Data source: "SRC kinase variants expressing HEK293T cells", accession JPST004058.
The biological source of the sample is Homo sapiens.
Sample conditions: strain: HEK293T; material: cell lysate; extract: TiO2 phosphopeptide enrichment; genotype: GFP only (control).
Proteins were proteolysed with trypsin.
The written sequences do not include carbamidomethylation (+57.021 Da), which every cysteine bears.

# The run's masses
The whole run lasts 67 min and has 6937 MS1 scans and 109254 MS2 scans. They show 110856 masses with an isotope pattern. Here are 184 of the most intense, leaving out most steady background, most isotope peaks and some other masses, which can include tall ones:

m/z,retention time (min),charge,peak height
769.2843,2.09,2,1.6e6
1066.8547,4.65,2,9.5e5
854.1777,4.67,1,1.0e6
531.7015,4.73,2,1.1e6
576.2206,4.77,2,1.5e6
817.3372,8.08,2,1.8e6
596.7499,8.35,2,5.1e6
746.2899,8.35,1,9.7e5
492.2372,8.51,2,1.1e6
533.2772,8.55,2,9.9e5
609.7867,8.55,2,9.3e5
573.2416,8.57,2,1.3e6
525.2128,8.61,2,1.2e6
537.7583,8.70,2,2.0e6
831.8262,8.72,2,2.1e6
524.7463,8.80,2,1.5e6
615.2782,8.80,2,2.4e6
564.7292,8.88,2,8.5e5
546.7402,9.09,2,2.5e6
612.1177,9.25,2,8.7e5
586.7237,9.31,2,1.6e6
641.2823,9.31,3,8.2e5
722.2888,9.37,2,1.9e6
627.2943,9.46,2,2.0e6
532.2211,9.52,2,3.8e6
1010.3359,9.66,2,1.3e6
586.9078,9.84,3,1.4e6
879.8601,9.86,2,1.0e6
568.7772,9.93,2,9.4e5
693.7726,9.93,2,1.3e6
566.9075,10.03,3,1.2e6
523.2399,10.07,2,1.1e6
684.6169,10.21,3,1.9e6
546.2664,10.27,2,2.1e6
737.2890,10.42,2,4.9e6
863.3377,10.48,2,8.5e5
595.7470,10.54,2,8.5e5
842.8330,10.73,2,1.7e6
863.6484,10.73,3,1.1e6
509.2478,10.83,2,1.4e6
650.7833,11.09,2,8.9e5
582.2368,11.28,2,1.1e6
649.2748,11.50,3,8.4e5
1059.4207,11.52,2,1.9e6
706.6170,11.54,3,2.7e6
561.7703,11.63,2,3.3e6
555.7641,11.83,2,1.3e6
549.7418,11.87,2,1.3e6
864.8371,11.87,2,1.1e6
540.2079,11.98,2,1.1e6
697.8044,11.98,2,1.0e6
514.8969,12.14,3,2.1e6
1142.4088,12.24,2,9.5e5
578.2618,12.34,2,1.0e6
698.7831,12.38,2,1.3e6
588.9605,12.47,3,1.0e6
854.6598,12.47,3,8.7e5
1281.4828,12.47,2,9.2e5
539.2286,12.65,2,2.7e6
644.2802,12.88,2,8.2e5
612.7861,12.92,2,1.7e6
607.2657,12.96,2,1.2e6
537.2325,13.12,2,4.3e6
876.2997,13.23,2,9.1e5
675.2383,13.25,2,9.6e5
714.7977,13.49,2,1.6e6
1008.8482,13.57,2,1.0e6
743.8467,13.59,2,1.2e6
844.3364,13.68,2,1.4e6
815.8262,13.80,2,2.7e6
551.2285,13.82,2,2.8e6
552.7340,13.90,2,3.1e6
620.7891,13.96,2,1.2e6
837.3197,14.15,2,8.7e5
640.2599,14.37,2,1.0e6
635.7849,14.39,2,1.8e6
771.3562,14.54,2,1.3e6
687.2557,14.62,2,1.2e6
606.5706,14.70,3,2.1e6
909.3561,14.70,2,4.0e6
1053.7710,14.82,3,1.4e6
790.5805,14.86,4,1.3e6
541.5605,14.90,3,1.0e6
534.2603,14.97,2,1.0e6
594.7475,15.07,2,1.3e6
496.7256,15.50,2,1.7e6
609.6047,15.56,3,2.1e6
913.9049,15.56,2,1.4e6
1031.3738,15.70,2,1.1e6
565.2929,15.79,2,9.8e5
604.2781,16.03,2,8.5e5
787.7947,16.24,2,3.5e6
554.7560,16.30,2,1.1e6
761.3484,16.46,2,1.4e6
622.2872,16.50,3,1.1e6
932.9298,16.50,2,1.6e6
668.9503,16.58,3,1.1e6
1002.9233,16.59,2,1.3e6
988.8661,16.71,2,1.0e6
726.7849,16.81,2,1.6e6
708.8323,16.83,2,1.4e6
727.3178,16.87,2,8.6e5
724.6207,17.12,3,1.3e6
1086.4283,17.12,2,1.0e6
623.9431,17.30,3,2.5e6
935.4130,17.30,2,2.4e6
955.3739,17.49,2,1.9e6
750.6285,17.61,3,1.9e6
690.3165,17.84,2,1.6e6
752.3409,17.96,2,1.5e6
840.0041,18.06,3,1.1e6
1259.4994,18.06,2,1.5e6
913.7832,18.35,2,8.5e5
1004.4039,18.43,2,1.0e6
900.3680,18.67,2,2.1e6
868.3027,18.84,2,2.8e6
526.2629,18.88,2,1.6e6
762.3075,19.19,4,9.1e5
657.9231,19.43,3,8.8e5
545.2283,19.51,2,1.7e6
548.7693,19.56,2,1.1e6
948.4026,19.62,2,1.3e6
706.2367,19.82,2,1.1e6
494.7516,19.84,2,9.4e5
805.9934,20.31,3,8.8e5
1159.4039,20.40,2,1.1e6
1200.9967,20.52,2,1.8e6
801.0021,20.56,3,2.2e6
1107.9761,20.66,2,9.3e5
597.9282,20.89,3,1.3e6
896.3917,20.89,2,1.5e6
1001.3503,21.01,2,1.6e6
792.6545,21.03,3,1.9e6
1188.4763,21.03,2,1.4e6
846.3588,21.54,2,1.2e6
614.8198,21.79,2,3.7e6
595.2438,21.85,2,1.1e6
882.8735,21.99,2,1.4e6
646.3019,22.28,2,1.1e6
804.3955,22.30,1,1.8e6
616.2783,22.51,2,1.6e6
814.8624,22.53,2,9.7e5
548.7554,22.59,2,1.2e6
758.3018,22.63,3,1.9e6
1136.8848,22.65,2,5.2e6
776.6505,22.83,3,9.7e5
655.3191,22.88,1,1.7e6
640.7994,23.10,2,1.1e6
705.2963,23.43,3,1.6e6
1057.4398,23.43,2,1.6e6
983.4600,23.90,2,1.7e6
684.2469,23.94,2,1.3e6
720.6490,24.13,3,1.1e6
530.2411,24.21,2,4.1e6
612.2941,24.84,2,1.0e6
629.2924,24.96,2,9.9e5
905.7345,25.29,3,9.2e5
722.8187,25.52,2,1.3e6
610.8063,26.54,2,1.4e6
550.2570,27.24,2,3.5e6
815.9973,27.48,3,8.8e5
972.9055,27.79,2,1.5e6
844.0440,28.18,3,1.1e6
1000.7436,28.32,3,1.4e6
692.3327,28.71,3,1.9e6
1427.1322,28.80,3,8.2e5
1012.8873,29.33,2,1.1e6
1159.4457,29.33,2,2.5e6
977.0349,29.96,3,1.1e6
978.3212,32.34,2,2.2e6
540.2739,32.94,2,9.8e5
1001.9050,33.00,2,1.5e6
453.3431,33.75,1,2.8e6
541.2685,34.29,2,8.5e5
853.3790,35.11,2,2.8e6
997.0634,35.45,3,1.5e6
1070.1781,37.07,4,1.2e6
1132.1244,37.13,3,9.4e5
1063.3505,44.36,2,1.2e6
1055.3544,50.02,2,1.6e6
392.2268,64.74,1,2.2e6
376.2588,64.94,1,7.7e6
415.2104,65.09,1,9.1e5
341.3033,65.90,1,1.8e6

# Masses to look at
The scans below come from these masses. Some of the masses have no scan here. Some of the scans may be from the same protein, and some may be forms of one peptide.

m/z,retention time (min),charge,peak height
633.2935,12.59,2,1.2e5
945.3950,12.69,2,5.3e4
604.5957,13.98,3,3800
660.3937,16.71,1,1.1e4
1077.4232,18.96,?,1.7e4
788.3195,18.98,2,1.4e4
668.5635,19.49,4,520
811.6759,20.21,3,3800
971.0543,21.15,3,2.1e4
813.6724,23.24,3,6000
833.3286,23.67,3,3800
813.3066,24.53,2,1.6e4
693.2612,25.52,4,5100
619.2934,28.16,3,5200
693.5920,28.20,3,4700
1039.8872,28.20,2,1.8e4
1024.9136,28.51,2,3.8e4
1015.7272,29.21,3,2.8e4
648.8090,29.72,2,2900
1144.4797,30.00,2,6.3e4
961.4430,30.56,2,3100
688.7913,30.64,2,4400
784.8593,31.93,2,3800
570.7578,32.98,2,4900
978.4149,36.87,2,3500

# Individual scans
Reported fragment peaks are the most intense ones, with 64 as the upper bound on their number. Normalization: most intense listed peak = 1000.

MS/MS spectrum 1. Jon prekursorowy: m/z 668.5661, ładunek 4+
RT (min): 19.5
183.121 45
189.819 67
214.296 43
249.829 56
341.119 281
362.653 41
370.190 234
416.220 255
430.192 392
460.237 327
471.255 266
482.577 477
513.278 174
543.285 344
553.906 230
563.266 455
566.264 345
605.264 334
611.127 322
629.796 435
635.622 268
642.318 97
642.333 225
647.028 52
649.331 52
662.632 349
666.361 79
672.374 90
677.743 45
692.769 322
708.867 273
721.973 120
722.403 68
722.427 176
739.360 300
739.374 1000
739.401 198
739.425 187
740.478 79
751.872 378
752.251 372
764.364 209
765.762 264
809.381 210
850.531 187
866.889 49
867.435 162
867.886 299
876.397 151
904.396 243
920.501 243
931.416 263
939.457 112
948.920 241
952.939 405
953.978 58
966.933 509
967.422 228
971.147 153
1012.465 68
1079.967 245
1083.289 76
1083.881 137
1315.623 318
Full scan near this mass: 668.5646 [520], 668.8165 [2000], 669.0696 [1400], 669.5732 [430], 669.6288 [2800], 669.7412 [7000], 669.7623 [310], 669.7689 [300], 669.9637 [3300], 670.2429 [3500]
Matched peaks: y7 = 739.37; b19²⁺ = 966.93; b10-H2O²⁺ = 543.29; b8²⁺ = 460.24; b12 = 1315.62; y18-H2O²⁺ = 867.89; y4 = 416.22; b21²⁺ = 1079.97; y7²⁺ = 370.19; b16²⁺ = 809.38; y5 = 513.28; y9 = 939.46; y6 = 642.32; b17²⁺ = 866.89
Match: RREEGPPPPSPDGASSDAEPEPPSGR (prob. 0.90)
Protein: Structural maintenance of chromosomes protein 4 (SMC4, Q9NTJ3)

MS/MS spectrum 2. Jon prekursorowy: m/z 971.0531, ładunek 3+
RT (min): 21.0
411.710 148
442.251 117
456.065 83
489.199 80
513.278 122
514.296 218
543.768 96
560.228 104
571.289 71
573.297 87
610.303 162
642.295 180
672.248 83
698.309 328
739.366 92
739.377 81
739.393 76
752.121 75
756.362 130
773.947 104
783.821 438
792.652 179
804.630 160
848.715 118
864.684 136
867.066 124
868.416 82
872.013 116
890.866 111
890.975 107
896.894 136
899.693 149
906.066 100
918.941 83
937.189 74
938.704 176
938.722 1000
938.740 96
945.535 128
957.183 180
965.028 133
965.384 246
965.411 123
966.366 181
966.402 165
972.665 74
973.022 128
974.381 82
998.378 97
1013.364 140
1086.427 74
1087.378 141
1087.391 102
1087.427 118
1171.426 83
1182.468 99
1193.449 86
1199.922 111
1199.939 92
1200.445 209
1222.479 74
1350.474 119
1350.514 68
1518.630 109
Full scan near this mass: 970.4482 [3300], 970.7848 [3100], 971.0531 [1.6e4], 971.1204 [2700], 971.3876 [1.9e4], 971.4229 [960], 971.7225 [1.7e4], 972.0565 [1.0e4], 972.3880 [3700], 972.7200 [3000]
Relative to scan 1, this peptide measures about 239.90 Da heavier. Shared peaks include scan 1's y5 and y7. Shifted by that mass, divided by the ion's charge: that scan's b21²⁺ to 1199.94.
Matched peaks: b12²⁺ = 698.31; precursor-NH3³⁺ = 965.38; b21²⁺+i = 1200.45; b5-H2O = 610.30; b7²⁺ = 411.71; b18-H2O²⁺ = 1013.36; precursor-H2O³⁺ = 965.03; y5 = 513.28; b3 = 442.25; b21²⁺ = 1199.94; y8 = 868.42; y7 = 739.38; b20-H3PO4²⁺ = 1086.43; b4 = 571.29
Match: RREEGPPPPS[Phospho]PDGAS[Phospho]S[Phospho]DAEPEPPSGR (prob. 0.60)
Protein: Structural maintenance of chromosomes protein 4 (SMC4, Q9NTJ3), if the peptide is right

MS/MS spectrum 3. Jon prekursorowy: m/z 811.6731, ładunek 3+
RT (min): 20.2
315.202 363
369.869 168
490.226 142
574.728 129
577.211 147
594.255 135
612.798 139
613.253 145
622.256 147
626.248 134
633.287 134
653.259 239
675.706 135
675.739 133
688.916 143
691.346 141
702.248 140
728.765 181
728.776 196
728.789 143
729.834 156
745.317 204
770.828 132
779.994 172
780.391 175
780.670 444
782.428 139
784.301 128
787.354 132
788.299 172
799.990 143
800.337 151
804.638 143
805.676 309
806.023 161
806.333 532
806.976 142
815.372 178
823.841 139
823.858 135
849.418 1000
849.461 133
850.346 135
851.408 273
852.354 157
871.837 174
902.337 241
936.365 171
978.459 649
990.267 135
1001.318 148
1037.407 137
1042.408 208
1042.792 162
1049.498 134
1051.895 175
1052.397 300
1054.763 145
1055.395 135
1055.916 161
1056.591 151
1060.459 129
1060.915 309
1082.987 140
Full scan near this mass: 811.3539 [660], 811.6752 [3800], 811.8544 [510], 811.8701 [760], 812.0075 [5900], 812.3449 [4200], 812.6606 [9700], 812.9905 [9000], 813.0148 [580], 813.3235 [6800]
Matched peaks: y8 = 849.42; y9 = 978.46; y3 = 315.20; precursor-H2O³⁺ = 805.68; b16²⁺ = 871.84; y6 = 691.35; b11-H2O²⁺ = 626.25; y12²⁺ = 633.29; y10 = 1049.50; b14-NH3²⁺ = 784.30
Match: RASWAS[Phospho]ENGETDAEGTQM[Oxidation]TPAK (prob. 0.40) / RASWASENGET[Phospho]DAEGTQM[Oxidation]TPAK (prob. 0.25) / RAS[Phospho]WASENGETDAEGTQM[Oxidation]TPAK (prob. 0.20)
Protein: General transcription factor 3C polypeptide 1 (GTF3C1, Q12789)

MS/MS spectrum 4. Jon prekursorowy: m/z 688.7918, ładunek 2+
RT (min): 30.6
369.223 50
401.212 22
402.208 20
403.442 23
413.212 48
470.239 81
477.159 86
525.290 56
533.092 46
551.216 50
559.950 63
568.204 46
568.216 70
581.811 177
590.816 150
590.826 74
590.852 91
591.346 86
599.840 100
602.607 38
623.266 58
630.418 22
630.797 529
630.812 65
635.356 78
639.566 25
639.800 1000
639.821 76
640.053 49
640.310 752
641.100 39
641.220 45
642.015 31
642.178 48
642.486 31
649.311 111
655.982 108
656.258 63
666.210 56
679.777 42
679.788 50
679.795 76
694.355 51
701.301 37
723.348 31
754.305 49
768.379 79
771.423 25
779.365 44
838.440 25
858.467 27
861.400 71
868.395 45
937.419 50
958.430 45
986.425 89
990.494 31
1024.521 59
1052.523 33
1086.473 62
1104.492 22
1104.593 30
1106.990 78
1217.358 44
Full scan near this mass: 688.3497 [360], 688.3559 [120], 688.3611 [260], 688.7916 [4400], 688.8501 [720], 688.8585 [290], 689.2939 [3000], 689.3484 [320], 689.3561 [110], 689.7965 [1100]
Matched peaks: precursor-H3PO4²⁺ = 639.80; y4-H3PO4 = 470.24; y4 = 568.22; b4 = 623.27; b4-H3PO4 = 525.29; precursor-H2O²⁺ = 679.79; y6 = 754.31; y3 = 401.21; b9-H3PO4 = 1104.49
Match: RWS[Phospho]IVSS[Phospho]PER (prob. 0.65) / RWSIVS[Phospho]S[Phospho]PER (prob. 0.15) / RWS[Phospho]IVS[Phospho]SPER (prob. 0.10)
Protein: Tyrosine-protein phosphatase non-receptor type 13 (PTPN13, Q12923)

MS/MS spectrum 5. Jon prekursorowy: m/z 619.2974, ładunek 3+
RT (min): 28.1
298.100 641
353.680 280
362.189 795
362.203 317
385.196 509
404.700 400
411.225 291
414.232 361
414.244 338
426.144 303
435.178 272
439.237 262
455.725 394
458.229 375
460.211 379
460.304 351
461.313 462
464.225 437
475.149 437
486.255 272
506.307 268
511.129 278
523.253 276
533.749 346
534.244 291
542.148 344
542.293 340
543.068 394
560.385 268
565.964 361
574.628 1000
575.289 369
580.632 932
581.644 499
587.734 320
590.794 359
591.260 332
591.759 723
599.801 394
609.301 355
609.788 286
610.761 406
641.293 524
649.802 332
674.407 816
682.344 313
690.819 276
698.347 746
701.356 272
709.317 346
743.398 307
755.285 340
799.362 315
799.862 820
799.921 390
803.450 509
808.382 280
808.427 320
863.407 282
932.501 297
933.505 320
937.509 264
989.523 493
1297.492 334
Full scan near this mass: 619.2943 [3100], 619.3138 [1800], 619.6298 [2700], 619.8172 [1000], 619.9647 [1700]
Matched peaks: y6 = 674.41; b7-H3PO4 = 698.35; b8-H3PO4²⁺ = 385.20; y7 = 803.45; y9 = 989.52; y8-NH3²⁺ = 458.23; b4 = 414.23; y4 = 460.30; b5 = 542.29; b12 = 1297.49; b13-H3PO4²⁺ = 649.80; y8+i = 933.51; y8 = 932.50; y9-H2O²⁺ = 486.26
Match: KVDAQS[Phospho]SAGEEDVLLSK (prob. 0.70) / KVDAQSS[Phospho]AGEEDVLLSK (prob. 0.25)
Protein: Ubiquitin carboxyl-terminal hydrolase 32 (USP32, Q8NFA0)

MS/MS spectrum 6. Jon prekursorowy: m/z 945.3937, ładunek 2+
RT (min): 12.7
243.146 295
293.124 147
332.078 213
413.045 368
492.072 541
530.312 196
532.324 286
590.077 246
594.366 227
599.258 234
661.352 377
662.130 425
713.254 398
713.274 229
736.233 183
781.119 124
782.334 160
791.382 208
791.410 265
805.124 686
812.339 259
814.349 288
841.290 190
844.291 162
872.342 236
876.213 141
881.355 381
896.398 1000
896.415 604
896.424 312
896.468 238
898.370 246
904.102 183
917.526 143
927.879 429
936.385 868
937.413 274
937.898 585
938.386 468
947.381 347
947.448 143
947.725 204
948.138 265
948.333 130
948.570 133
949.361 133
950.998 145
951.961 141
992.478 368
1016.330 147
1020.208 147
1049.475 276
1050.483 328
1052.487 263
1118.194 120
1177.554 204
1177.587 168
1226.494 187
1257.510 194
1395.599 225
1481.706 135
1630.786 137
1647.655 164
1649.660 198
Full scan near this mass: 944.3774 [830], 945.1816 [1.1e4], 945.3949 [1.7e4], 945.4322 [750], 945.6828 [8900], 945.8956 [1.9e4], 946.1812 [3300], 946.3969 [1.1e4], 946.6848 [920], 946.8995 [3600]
Matched peaks: precursor-H3PO4²⁺ = 896.40; precursor-H2O²⁺ = 936.39; b6 = 713.25; y16²⁺ = 881.36; y6 = 661.35; y9 = 992.48; y10+i = 1050.48; b2 = 243.15; y10 = 1049.48; b16²⁺ = 872.34; y11 = 1177.55; y15 = 1647.66
Match: KNSS[Phospho]TDQGSDEEGSLQK (prob. 0.45) / KNS[Phospho]STDQGSDEEGSLQK (prob. 0.30) / KNSST[Phospho]DQGSDEEGSLQK (prob. 0.10)
Protein: General transcription factor 3C polypeptide 1 (GTF3C1, Q12789)

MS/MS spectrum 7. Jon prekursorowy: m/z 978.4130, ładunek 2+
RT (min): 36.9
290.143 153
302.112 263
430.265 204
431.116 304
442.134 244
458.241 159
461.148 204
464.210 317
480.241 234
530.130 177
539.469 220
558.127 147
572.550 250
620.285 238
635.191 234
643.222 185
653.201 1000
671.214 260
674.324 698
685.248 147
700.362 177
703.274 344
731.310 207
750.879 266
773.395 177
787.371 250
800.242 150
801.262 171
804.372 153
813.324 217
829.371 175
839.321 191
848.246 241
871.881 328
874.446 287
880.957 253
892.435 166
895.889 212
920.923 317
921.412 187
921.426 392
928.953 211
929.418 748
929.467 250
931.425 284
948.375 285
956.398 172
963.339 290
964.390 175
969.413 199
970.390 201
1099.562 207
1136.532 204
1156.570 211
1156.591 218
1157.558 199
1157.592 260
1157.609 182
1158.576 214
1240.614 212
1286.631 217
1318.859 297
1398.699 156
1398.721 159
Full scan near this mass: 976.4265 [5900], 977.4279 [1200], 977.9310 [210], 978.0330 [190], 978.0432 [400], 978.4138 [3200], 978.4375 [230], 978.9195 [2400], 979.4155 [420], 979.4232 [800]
Matched peaks: b5-H2O = 653.20; precursor-H3PO4²⁺ = 929.42; y5 = 674.32; y7 = 874.45; b5 = 671.21; y10 = 1156.57; y9 = 1099.56; precursor-H2O²⁺ = 969.41; a4 = 530.13; y6 = 773.40; y12 = 1398.70; b6 = 800.24; b4 = 558.13
Match: S[Phospho]CETLEGPQTVDTWPR (prob. 0.80) / SCET[Phospho]LEGPQTVDTWPR (prob. 0.10)
Protein: SAM and SH3 domain-containing protein 1 (SASH1, O94885)

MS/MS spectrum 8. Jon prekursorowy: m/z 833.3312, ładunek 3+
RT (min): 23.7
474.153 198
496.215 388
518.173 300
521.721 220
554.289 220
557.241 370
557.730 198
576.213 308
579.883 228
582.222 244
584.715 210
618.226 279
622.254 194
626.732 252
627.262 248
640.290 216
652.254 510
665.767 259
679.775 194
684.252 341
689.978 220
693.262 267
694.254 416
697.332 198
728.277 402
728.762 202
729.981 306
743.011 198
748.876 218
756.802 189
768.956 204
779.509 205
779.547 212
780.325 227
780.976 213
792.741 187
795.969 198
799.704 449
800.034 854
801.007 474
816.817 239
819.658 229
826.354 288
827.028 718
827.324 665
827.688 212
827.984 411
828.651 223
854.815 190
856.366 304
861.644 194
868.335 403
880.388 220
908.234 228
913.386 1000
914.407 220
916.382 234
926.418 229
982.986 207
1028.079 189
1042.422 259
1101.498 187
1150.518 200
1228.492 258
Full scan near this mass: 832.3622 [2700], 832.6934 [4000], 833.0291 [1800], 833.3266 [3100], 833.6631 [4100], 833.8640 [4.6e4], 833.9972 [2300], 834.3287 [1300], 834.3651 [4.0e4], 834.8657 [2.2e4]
Matched peaks: y8 = 913.39; precursor-NH3³⁺ = 827.32; b5 = 652.25; b7 = 868.34; b13²⁺ = 728.28; y4 = 496.22; y10²⁺ = 557.24; b12-NH3²⁺ = 684.25; b10-NH3²⁺ = 576.21; y7 = 856.37; y9 = 1042.42; y11 = 1228.49; b11-NH3²⁺ = 626.73; y5 = 627.26; y9²⁺ = 521.72; b5-H3PO4 = 554.29; b10²⁺ = 584.72
Match: RAS[Phospho]WASENGETDAEGTQMT[Phospho]PAK at M+1 (prob. 0.55) / RAS[Phospho]WASEN[Deamidated]GETDAEGTQMT[Phospho]PAK (prob. 0.10)
Protein: General transcription factor 3C polypeptide 1 (GTF3C1, Q12789), if the peptide is right

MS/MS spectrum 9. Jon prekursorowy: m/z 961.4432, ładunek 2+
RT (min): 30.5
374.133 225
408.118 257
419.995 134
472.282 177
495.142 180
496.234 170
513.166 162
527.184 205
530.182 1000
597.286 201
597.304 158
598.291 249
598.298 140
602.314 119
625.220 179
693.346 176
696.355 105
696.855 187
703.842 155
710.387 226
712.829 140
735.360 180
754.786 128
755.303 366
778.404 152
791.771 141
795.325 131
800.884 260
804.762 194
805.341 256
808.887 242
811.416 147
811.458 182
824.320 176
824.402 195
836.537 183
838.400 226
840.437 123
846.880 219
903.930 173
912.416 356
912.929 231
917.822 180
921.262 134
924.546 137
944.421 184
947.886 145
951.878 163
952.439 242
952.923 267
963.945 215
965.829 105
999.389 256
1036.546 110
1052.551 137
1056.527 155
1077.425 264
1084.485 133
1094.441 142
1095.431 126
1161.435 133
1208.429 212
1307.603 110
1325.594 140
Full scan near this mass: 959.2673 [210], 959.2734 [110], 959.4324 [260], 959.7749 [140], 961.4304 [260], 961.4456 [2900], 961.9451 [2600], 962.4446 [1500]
Matched peaks: b5 = 530.18; b7 = 755.30; precursor-NH3²⁺ = 952.92; y14-H2O²⁺ = 808.89; precursor-H2O²⁺ = 952.44; y5 = 597.29; y12²⁺ = 696.86; y6-NH3 = 693.35; y16²⁺ = 903.93; y4 = 496.23; b5-NH3 = 513.17; y7 = 811.42; b10-NH3 = 1094.44; b12 = 1325.59; y9 = 1052.55; b12-H2O = 1307.60
Match: DDGNQPQDQITITGYEK (prob. 0.90)
Protein: Vigilin (HDLBP, Q00341)

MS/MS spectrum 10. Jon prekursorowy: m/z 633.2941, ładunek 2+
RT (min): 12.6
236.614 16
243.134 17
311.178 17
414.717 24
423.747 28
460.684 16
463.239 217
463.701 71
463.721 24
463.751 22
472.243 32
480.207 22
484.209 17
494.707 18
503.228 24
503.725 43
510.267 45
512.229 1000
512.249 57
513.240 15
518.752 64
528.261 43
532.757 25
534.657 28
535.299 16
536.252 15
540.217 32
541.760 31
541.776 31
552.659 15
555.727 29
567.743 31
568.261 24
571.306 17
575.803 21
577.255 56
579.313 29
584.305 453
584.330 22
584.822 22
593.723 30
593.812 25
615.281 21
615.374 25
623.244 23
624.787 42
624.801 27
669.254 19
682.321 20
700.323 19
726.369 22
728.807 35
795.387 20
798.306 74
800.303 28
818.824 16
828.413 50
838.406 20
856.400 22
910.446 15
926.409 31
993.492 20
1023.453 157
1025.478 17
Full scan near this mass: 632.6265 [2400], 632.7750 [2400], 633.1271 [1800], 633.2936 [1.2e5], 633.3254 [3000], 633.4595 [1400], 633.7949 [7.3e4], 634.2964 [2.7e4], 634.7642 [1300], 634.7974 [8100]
Matched peaks: y8²⁺ = 512.23; precursor-H3PO4²⁺ = 584.31; y8-H3PO4²⁺ = 463.24; y8 = 1023.45; y6 = 798.31; y7²⁺ = 463.70; y7-H3PO4 = 828.41; y8-NH3²⁺ = 503.73; precursor-NH3²⁺ = 624.79; y4 = 540.22; y9-H2O²⁺ = 567.74; y7 = 926.41; b5-H2O = 579.31; y8-H2O²⁺ = 503.23; y7-H3PO4²⁺ = 414.72; b6 = 726.37; b7-H3PO4 = 795.39; b9-H3PO4 = 993.49; y5 = 669.25; y6-H3PO4 = 700.32; b2 = 243.13
Match: LEPKEES[Phospho]PTR (prob. 0.80) / LEPKEESPT[Phospho]R (prob. 0.15)
Protein: NAD-dependent protein deacylase sirtuin-6 (SIRT6, Q8N6T7)

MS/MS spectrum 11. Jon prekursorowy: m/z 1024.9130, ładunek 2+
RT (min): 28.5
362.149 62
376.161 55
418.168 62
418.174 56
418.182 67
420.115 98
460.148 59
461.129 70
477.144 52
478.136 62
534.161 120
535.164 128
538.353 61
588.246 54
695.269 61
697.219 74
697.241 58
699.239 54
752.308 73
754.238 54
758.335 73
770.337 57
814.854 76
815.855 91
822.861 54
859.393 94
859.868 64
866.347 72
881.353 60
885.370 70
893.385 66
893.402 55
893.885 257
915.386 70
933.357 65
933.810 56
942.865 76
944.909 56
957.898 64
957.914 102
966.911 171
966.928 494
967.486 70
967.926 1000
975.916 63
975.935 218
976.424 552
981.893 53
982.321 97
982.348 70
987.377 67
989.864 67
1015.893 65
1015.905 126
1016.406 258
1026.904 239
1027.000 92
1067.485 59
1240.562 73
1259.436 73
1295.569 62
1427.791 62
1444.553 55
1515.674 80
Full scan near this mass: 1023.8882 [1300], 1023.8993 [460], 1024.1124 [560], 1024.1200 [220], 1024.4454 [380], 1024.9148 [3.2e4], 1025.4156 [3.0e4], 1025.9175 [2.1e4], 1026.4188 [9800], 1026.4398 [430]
Matched peaks: precursor-NH3²⁺ = 1016.41; precursor-H2O²⁺ = 1015.91; y4 = 534.16; y3 = 420.12; b12 = 1515.67; y5 = 697.22; b12²⁺ = 758.34; y8 = 982.35; b15²⁺ = 987.38; precursor-H3PO4²⁺ = 975.92; b10 = 1295.57; b8 = 1067.49; y6 = 754.24
Match: QKFM[Oxidation]CEVQVEGYNY[Phospho]TG (prob. 0.45)
Protein: ATP-dependent RNA helicase A (DHX9, Q08211), if the peptide is right

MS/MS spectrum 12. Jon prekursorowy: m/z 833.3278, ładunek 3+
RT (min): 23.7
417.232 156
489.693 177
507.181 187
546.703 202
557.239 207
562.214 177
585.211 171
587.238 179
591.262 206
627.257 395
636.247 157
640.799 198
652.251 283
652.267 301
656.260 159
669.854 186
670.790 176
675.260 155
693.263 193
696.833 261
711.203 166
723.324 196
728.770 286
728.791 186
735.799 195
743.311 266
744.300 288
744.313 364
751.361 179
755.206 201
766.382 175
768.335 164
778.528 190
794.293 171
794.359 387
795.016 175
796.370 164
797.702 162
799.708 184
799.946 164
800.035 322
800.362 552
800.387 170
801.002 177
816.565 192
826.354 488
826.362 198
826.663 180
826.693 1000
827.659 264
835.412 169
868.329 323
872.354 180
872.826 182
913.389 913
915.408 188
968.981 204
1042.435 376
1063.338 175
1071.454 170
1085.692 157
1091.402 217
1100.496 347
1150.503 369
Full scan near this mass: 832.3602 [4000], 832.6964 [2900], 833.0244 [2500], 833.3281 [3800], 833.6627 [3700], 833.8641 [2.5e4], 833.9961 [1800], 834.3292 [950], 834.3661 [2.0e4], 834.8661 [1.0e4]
Matched peaks: y8 = 913.39; y5 = 627.26; y9 = 1042.44; b7 = 868.33; b5 = 652.27; b14-H3PO4²⁺ = 744.30; b13²⁺ = 728.77; precursor-NH3³⁺ = 827.66; y10²⁺ = 557.24; b12²⁺ = 693.26; b10²⁺ = 585.21; b10-H3PO4 = 1071.45; y12-H2O²⁺ = 656.26
Match: RAS[Phospho]WASEN[Deamidated]GETDAEGTQMT[Phospho]PAK (prob. 0.30)
Protein: General transcription factor 3C polypeptide 1 (GTF3C1, Q12789), if the peptide is right

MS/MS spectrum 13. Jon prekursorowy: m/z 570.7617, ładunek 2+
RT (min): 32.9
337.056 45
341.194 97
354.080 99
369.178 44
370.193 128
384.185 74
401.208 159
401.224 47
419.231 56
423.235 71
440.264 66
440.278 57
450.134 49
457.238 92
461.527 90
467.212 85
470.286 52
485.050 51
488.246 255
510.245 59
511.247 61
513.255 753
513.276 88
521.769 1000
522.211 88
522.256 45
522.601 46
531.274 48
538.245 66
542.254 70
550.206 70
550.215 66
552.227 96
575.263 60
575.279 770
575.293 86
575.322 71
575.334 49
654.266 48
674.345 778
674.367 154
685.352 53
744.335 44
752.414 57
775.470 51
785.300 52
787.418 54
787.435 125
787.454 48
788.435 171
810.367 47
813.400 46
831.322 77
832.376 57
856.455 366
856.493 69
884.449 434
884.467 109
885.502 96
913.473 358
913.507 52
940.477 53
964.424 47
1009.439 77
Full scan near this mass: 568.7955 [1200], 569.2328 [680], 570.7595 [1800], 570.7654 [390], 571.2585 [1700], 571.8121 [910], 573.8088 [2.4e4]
Matched peaks: precursor-H3PO4²⁺ = 521.77; y6 = 674.35; y5 = 575.28; y8-H3PO4 = 856.46; y4 = 488.25; y3 = 401.21; y7 = 787.44; b2 = 354.08; y3-NH3 = 384.19
Match: WS[Phospho]IVSSPER (prob. 0.99)
Protein: Tyrosine-protein phosphatase non-receptor type 13 (PTPN13, Q12923)

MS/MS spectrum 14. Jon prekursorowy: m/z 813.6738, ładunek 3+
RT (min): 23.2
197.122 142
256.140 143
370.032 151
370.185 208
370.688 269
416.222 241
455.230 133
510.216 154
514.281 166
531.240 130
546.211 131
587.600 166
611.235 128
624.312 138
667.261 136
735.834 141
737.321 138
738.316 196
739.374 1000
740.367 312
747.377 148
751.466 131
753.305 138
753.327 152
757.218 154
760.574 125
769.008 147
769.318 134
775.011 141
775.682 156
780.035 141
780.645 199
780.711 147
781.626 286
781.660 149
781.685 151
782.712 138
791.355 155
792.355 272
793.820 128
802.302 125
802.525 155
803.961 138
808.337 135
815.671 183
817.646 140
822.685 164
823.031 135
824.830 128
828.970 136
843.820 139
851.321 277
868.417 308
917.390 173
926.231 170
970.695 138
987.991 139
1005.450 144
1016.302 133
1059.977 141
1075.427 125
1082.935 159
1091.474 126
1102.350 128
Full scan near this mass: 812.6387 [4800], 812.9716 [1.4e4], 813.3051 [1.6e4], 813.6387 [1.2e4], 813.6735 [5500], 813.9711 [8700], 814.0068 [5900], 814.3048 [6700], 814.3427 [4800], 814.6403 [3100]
Matched peaks: y7 = 739.37; y8 = 868.42; y4 = 416.22; y7²⁺ = 370.19; b8 = 791.36; b5 = 510.22; y6-H2O = 624.31; y16²⁺ = 824.83; y11²⁺ = 611.24
Match: EEGPPPPSPDGASS[Phospho]DAEPEPPSGR (prob. 0.40) / EEGPPPPSPDGAS[Phospho]SDAEPEPPSGR (prob. 0.35) / EEGPPPPS[Phospho]PDGASSDAEPEPPSGR (prob. 0.15)
Protein: Structural maintenance of chromosomes protein 4 (SMC4, Q9NTJ3)

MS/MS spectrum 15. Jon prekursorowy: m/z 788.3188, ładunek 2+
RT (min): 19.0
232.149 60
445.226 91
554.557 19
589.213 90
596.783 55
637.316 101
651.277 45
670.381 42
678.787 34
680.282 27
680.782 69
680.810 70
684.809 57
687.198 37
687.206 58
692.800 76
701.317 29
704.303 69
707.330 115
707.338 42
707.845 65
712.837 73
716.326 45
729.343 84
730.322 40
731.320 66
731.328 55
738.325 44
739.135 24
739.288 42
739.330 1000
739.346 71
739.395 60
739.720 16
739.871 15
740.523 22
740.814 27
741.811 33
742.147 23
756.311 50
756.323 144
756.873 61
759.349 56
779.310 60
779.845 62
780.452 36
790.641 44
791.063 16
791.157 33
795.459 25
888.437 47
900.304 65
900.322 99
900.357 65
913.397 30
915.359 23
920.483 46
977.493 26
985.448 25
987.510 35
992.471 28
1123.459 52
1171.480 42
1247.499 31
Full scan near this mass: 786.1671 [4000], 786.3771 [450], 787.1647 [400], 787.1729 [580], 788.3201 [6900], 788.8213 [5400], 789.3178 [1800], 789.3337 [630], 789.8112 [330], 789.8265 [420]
Matched peaks: precursor-H3PO4²⁺ = 739.33; precursor-CH4SO²⁺ = 756.32; y7²⁺ = 445.23; b6-H3PO4 = 589.21; b8 = 900.30; precursor-H2O²⁺ = 779.31; y10²⁺ = 596.78; b6 = 687.20; y11²⁺ = 680.28
Match: TDS[Phospho]TSDGRPAWM[Oxidation]R (prob. 0.65) / TDSTS[Phospho]DGRPAWM[Oxidation]R (prob. 0.15)
Protein: Cytoplasmic dynein 1 heavy chain 1 (DYNC1H1, Q14204)

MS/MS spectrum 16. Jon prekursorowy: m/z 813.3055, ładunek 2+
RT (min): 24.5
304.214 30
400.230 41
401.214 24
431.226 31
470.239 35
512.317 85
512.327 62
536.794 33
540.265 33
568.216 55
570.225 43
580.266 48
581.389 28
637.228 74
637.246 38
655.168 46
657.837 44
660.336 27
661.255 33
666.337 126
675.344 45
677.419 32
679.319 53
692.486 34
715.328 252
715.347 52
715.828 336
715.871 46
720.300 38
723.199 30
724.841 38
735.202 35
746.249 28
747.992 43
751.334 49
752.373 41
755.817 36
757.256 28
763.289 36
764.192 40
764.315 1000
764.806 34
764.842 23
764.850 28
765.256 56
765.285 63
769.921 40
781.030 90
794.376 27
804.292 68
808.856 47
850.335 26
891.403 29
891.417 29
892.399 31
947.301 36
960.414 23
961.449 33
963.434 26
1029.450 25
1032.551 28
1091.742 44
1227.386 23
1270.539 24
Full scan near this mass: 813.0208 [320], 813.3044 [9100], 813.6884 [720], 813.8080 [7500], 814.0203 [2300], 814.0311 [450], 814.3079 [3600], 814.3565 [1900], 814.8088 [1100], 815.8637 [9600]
Matched peaks: precursor-H3PO4²⁺ = 764.32; b4 = 512.32; y5-H3PO4 = 637.23; precursor-H2O²⁺ = 804.29; y4 = 568.22; b5 = 679.32; y7 = 947.30; y5 = 735.20; y4-H3PO4 = 470.24; b7+i = 892.40; b7 = 891.40; y3 = 401.21; b8-H3PO4 = 960.41; y9 = 1227.39
Match: RLEIS[Phospho]PDS[Phospho]S[Phospho]PER (prob. 0.70)
Protein: Plakophilin-2 (PKP2, Q99959), if the peptide is right

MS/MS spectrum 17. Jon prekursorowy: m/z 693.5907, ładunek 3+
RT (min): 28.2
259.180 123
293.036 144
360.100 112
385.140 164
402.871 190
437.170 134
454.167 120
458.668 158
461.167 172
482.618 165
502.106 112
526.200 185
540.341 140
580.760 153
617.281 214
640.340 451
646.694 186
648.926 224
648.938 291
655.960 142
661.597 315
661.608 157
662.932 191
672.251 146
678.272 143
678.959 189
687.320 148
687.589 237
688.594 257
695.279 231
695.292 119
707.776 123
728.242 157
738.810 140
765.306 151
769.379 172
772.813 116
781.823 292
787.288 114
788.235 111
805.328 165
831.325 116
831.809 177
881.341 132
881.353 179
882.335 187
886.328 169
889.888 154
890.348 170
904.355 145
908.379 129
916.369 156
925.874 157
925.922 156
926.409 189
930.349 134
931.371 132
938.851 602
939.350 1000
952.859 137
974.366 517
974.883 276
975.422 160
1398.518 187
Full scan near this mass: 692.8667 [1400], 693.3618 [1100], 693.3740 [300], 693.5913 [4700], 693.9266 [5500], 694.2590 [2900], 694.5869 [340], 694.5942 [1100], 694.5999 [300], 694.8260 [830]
Matched peaks: y15²⁺+i = 939.35; y15²⁺ = 938.85; y16²⁺ = 974.37; y5 = 640.34; y13-H3PO4²⁺ = 781.82; precursor-H2O³⁺ = 687.59; y11-NH3²⁺ = 695.28; y6 = 769.38; y9²⁺ = 580.76; y15-NH3²⁺ = 930.35; y14²⁺ = 881.34; y12²⁺ = 787.29
Match: MADTSS[Phospho]MDEDFESDYKK (prob. 0.90) / MADTS[Phospho]SMDEDFESDYKK (prob. 0.05)
Protein: Ubiquitin carboxyl-terminal hydrolase 32 (USP32, Q8NFA0)

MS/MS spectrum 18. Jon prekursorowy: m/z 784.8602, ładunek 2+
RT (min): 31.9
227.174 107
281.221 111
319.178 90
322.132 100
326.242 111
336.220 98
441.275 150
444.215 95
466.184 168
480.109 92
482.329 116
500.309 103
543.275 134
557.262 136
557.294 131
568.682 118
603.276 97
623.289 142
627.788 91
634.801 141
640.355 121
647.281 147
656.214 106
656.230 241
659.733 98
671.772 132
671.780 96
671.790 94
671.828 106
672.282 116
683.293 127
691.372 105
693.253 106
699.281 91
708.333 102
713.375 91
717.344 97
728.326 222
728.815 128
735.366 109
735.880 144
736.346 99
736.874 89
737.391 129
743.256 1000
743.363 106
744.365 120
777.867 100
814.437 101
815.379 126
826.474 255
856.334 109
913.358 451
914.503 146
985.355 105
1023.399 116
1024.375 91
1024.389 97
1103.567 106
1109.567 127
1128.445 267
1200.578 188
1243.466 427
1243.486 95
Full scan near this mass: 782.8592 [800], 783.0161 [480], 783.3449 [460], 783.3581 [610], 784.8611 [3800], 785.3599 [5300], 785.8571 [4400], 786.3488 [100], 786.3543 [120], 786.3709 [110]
Matched peaks: y6 = 743.26; y8 = 913.36; y10 = 1128.45; b8 = 826.47; y5 = 656.23; y13²⁺ = 728.33; b4 = 441.28; precursor-H3PO4²⁺ = 735.88; y8-H3PO4 = 815.38; y12²⁺+i = 672.28; y9-H2O = 1023.40; b3 = 326.24; y7 = 856.33; b2 = 227.17; y9-NH3 = 1024.39; y12²⁺ = 671.78; y11 = 1243.49; b7 = 713.38
Match: LLVDSQGLSGCS[Phospho]PR (prob. 0.98)
Protein: SAM and SH3 domain-containing protein 1 (SASH1, O94885)

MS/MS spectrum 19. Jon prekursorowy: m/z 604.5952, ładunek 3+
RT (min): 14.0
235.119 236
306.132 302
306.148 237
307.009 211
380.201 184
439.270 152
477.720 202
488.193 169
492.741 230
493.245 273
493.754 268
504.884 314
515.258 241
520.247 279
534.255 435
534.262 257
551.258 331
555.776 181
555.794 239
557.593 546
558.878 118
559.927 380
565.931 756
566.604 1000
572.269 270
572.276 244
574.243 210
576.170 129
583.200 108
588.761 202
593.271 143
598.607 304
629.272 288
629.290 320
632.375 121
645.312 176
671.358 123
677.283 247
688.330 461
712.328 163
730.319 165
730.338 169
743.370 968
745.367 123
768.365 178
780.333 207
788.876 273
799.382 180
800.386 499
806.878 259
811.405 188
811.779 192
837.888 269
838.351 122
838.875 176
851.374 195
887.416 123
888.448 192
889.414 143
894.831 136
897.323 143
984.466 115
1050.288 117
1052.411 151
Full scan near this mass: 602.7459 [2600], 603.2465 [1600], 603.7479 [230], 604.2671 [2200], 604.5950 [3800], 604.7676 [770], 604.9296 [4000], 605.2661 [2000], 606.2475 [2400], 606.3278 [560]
Matched peaks: y7 = 743.37; y8 = 800.39; y6-NH3 = 629.29; b6-H2O = 629.27; y10²⁺+i = 493.25; y16-H3PO4²⁺ = 788.88; y5-NH3 = 572.27; y11-H3PO4²⁺ = 534.26; y13²⁺ = 677.28; b2 = 235.12; y10²⁺ = 492.74; y11-H2O²⁺ = 574.24; y15-H2O²⁺ = 780.33; b7-H3PO4 = 730.32; y9 = 887.42; y10 = 984.47
Match: HPSHSTT[Phospho]PSGPGDEVAR (prob. 0.50) / HPS[Phospho]HSTTPSGPGDEVAR (prob. 0.20) / HPSHS[Phospho]TTPSGPGDEVAR (prob. 0.20) / HPSHST[Phospho]TPSGPGDEVAR (prob. 0.05)
Protein: Arfaptin-2 (ARFIP2, P53365)

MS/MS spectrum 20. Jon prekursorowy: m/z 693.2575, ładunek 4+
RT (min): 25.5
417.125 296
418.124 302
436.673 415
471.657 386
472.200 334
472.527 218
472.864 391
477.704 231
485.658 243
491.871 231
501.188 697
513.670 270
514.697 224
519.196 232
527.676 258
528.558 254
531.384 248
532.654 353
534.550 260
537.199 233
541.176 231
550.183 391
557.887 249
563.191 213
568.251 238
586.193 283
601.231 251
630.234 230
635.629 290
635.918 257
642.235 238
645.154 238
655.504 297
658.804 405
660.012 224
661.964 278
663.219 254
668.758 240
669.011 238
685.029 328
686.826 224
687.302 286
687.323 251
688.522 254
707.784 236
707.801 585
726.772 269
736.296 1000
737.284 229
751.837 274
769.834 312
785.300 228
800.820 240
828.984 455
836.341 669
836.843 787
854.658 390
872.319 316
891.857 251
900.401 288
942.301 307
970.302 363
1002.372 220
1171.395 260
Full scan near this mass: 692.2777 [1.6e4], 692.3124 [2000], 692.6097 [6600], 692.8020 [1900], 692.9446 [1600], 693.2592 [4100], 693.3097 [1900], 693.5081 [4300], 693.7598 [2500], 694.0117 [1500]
Matched peaks: y12²⁺ = 736.30; y14²⁺+i = 836.84; b9-H3PO4²⁺ = 501.19; y14²⁺ = 836.34; b8-H3PO4²⁺ = 436.67; y11-H3PO4²⁺ = 658.80; b9²⁺ = 550.18; b8 = 970.30; y11³⁺ = 472.20; b8-H3PO4 = 872.32; a8 = 942.30; b4 = 417.13; y12-H3PO4²⁺ = 687.30; y13-H3PO4²⁺ = 751.84; b11-H3PO4²⁺ = 601.23; y15-H2O²⁺ = 891.86; y14³⁺ = 557.89; b8²⁺ = 485.66; precursor-H3PO4⁴⁺ = 668.76; y13²⁺ = 800.82; precursor-H3PO4⁴⁺+i = 669.01; y11²⁺ = 707.78; b9-H2O²⁺ = 541.18; y19³⁺ = 785.30
Match: DGDEKT[Phospho]DEEAEGPYS[Phospho]DNEMLTHK (prob. 0.60) / DGDEKT[Phospho]DEEAEGPYSDNEMLT[Phospho]HK (prob. 0.25)
Protein: Receptor expression-enhancing protein 3 (REEP3, Q6NUK4)

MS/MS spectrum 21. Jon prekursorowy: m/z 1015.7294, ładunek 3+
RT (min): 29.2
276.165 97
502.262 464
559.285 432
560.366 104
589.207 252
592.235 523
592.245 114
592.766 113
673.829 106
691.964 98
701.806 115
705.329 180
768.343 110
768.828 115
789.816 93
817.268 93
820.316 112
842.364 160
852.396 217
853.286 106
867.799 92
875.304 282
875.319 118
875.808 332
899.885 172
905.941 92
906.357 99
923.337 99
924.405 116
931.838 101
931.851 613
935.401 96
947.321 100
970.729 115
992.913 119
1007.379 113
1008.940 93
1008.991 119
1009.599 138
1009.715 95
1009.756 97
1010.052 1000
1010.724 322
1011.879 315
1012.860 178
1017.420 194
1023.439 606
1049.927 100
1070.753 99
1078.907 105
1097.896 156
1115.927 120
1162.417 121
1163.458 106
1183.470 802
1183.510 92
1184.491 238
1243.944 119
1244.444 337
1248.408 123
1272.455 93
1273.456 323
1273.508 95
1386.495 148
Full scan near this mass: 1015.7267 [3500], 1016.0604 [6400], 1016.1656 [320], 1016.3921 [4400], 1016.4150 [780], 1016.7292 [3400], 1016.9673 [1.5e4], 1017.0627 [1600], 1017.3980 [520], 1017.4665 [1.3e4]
Matched peaks: precursor-NH3³⁺ = 1010.05; y10 = 1183.47; b17²⁺ = 931.85; y9 = 1023.44; y10²⁺ = 592.24; y4 = 502.26; y5 = 559.29; b22²⁺+i = 1244.44; b16²⁺+i = 875.81; b18²⁺ = 1011.88; b16²⁺ = 875.30; b5 = 589.21; y12²⁺ = 705.33; y14²⁺ = 842.36; b20²⁺ = 1097.90; b12 = 1248.41; b21²⁺ = 1162.42; b22²⁺ = 1243.94; y20-NH3²⁺ = 1163.46; b9 = 947.32; y18²⁺ = 1049.93; b17-NH3²⁺ = 923.34; y2 = 276.17; precursor-H2O³⁺ = 1009.72; b23²⁺ = 1272.46
Match: DKDDDGGEDDDANCNLICGDEYGPETR (prob. 0.99)
Protein: ATP-dependent RNA helicase A (DHX9, Q08211)

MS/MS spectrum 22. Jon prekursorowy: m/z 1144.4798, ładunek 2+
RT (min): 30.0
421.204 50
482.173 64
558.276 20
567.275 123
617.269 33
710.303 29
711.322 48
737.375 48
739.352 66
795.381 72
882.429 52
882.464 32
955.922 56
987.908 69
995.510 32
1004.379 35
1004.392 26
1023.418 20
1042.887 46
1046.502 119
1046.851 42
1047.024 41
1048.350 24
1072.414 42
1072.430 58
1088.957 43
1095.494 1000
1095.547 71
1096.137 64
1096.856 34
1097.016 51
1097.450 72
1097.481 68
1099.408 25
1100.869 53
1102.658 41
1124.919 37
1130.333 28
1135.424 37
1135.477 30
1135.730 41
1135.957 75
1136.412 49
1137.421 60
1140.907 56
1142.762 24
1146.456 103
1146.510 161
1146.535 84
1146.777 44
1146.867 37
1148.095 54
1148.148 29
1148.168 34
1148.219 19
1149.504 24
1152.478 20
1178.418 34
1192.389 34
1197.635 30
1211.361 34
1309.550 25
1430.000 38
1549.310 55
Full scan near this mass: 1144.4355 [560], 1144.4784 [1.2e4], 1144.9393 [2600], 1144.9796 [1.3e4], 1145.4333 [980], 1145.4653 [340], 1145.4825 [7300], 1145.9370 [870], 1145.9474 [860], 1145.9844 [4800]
Matched peaks: precursor-H3PO4²⁺ = 1095.49; y4 = 567.28; precursor-NH3²⁺ = 1135.96; y6 = 795.38; b4 = 482.17; y7 = 882.43; y3-NH3 = 421.20; b11 = 1178.42; y8 = 995.51; precursor-H2O²⁺ = 1135.48
Match: RTGS[Phospho]NISGASS[Phospho]DISLDEQYK (prob. 0.15) / RTGS[Phospho]NISGAS[Phospho]SDISLDEQYK (prob. 0.15) / RTGS[Phospho]NIS[Phospho]GASSDISLDEQYK (prob. 0.10) / RTGSNIS[Phospho]GASS[Phospho]DISLDEQYK (prob. 0.10)
Protein: Oxysterol-binding protein 1 (OSBP, P22059), if the peptide is right

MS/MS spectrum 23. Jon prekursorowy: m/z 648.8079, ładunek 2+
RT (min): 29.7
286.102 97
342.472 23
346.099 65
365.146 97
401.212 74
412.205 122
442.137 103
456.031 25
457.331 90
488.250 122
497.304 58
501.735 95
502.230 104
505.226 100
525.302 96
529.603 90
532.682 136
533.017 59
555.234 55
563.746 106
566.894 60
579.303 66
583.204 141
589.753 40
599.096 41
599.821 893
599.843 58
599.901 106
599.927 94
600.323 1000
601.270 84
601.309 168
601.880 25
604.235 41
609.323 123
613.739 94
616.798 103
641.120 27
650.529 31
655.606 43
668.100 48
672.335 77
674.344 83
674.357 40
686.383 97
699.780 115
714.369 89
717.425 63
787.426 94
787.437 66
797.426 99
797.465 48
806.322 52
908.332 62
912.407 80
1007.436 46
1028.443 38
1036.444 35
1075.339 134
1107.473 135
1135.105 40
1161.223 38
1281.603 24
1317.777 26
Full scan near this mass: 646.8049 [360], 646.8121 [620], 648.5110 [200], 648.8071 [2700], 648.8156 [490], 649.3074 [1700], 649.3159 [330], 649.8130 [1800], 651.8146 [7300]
Relative to scan 13, this peptide measures about 156.09 Da heavier. Recurring here: that scan's y3, y4, y6 and y7.
Matched peaks: precursor-H3PO4²⁺ = 599.82; b3-H3PO4 = 412.21; y4 = 488.25; b4-H3PO4 = 525.30; y7 = 787.43; y6 = 674.34; y3 = 401.21
Match: RWS[Phospho]IVSSPER (prob. 0.90)
Protein: Tyrosine-protein phosphatase non-receptor type 13 (PTPN13, Q12923)

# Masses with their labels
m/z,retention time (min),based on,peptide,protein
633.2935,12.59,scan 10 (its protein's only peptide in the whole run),LEPKEES[Phospho]PTR (site uncertain),SIRT6 (rests on one peptide)
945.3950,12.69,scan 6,KNSS[Phospho]TDQGSDEEGSLQK (site uncertain),GTF3C1
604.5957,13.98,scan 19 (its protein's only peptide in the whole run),HPSHSTT[Phospho]PSGPGDEVAR (site uncertain),ARFIP2 (rests on one peptide)
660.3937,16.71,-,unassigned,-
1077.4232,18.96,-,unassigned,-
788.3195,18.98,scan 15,TDS[Phospho]TSDGRPAWM[Oxidation]R (site uncertain),DYNC1H1
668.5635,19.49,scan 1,RREEGPPPPSPDGASSDAEPEPPSGR,SMC4
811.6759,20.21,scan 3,RASWAS[Phospho]ENGETDAEGTQM[Oxidation]TPAK (site uncertain),GTF3C1
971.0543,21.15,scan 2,RREEGPPPPS[Phospho]PDGAS[Phospho]S[Phospho]DAEPEPPSGR (uncertain),"SMC4, if the peptide is right"
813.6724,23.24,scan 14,EEGPPPPSPDGASS[Phospho]DAEPEPPSGR (site uncertain),SMC4
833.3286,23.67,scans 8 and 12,RAS[Phospho]WASENGETDAEGTQMT[Phospho]PAK at M+1 (uncertain),"GTF3C1, if the peptide is right"
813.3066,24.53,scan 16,RLEIS[Phospho]PDS[Phospho]S[Phospho]PER (uncertain),"PKP2, if the peptide is right"
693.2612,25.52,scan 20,DGDEKT[Phospho]DEEAEGPYS[Phospho]DNEMLTHK (site uncertain),REEP3
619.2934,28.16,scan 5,KVDAQS[Phospho]SAGEEDVLLSK (site uncertain),USP32
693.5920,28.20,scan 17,MADTSS[Phospho]MDEDFESDYKK (site uncertain),USP32
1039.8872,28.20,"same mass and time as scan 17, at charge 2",MADTSS[Phospho]MDEDFESDYKK (site uncertain),USP32
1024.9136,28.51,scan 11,QKFM[Oxidation]CEVQVEGYNY[Phospho]TG (only a guess),"DHX9, if the peptide is right"
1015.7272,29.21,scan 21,DKDDDGGEDDDANCNLICGDEYGPETR,DHX9
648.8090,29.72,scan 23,RWS[Phospho]IVSSPER,PTPN13
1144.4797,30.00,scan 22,RTGS[Phospho]NISGASS[Phospho]DISLDEQYK (only a guess),"OSBP, if the peptide is right"
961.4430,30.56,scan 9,DDGNQPQDQITITGYEK,HDLBP
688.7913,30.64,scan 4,RWS[Phospho]IVSS[Phospho]PER (site uncertain),PTPN13
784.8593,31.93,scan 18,LLVDSQGLSGCS[Phospho]PR,SASH1
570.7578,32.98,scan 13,WS[Phospho]IVSSPER,PTPN13
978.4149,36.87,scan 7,S[Phospho]CETLEGPQTVDTWPR (site uncertain),SASH1

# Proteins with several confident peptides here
- Scans 1 and 14: 2 peptides of Structural maintenance of chromosomes protein 4 (SMC4, Q9NTJ3). These scans cover residues 13-38 of its 1288 residues. Scan 2 may belong here too.
- Scans 3 and 6: 2 peptides of General transcription factor 3C polypeptide 1 (GTF3C1, Q12789). These scans cover residues 1060-1076 and 1863-1884 of its 2109 residues. Scans 8 and 12 may belong here too.
- Scans 4, 13 and 23: 2 peptides of Tyrosine-protein phosphatase non-receptor type 13 (PTPN13, Q12923). These scans cover residues 1080-1089 of its 2485 residues.
- Scans 5 and 17: 2 peptides of Ubiquitin carboxyl-terminal hydrolase 32 (USP32, Q8NFA0). These scans cover residues 1344-1360 and 1583-1599 of its 1604 residues.
- Scans 7 and 18: 2 peptides of SAM and SH3 domain-containing protein 1 (SASH1, O94885). These scans cover residues 710-723 and 821-836 of its 1247 residues.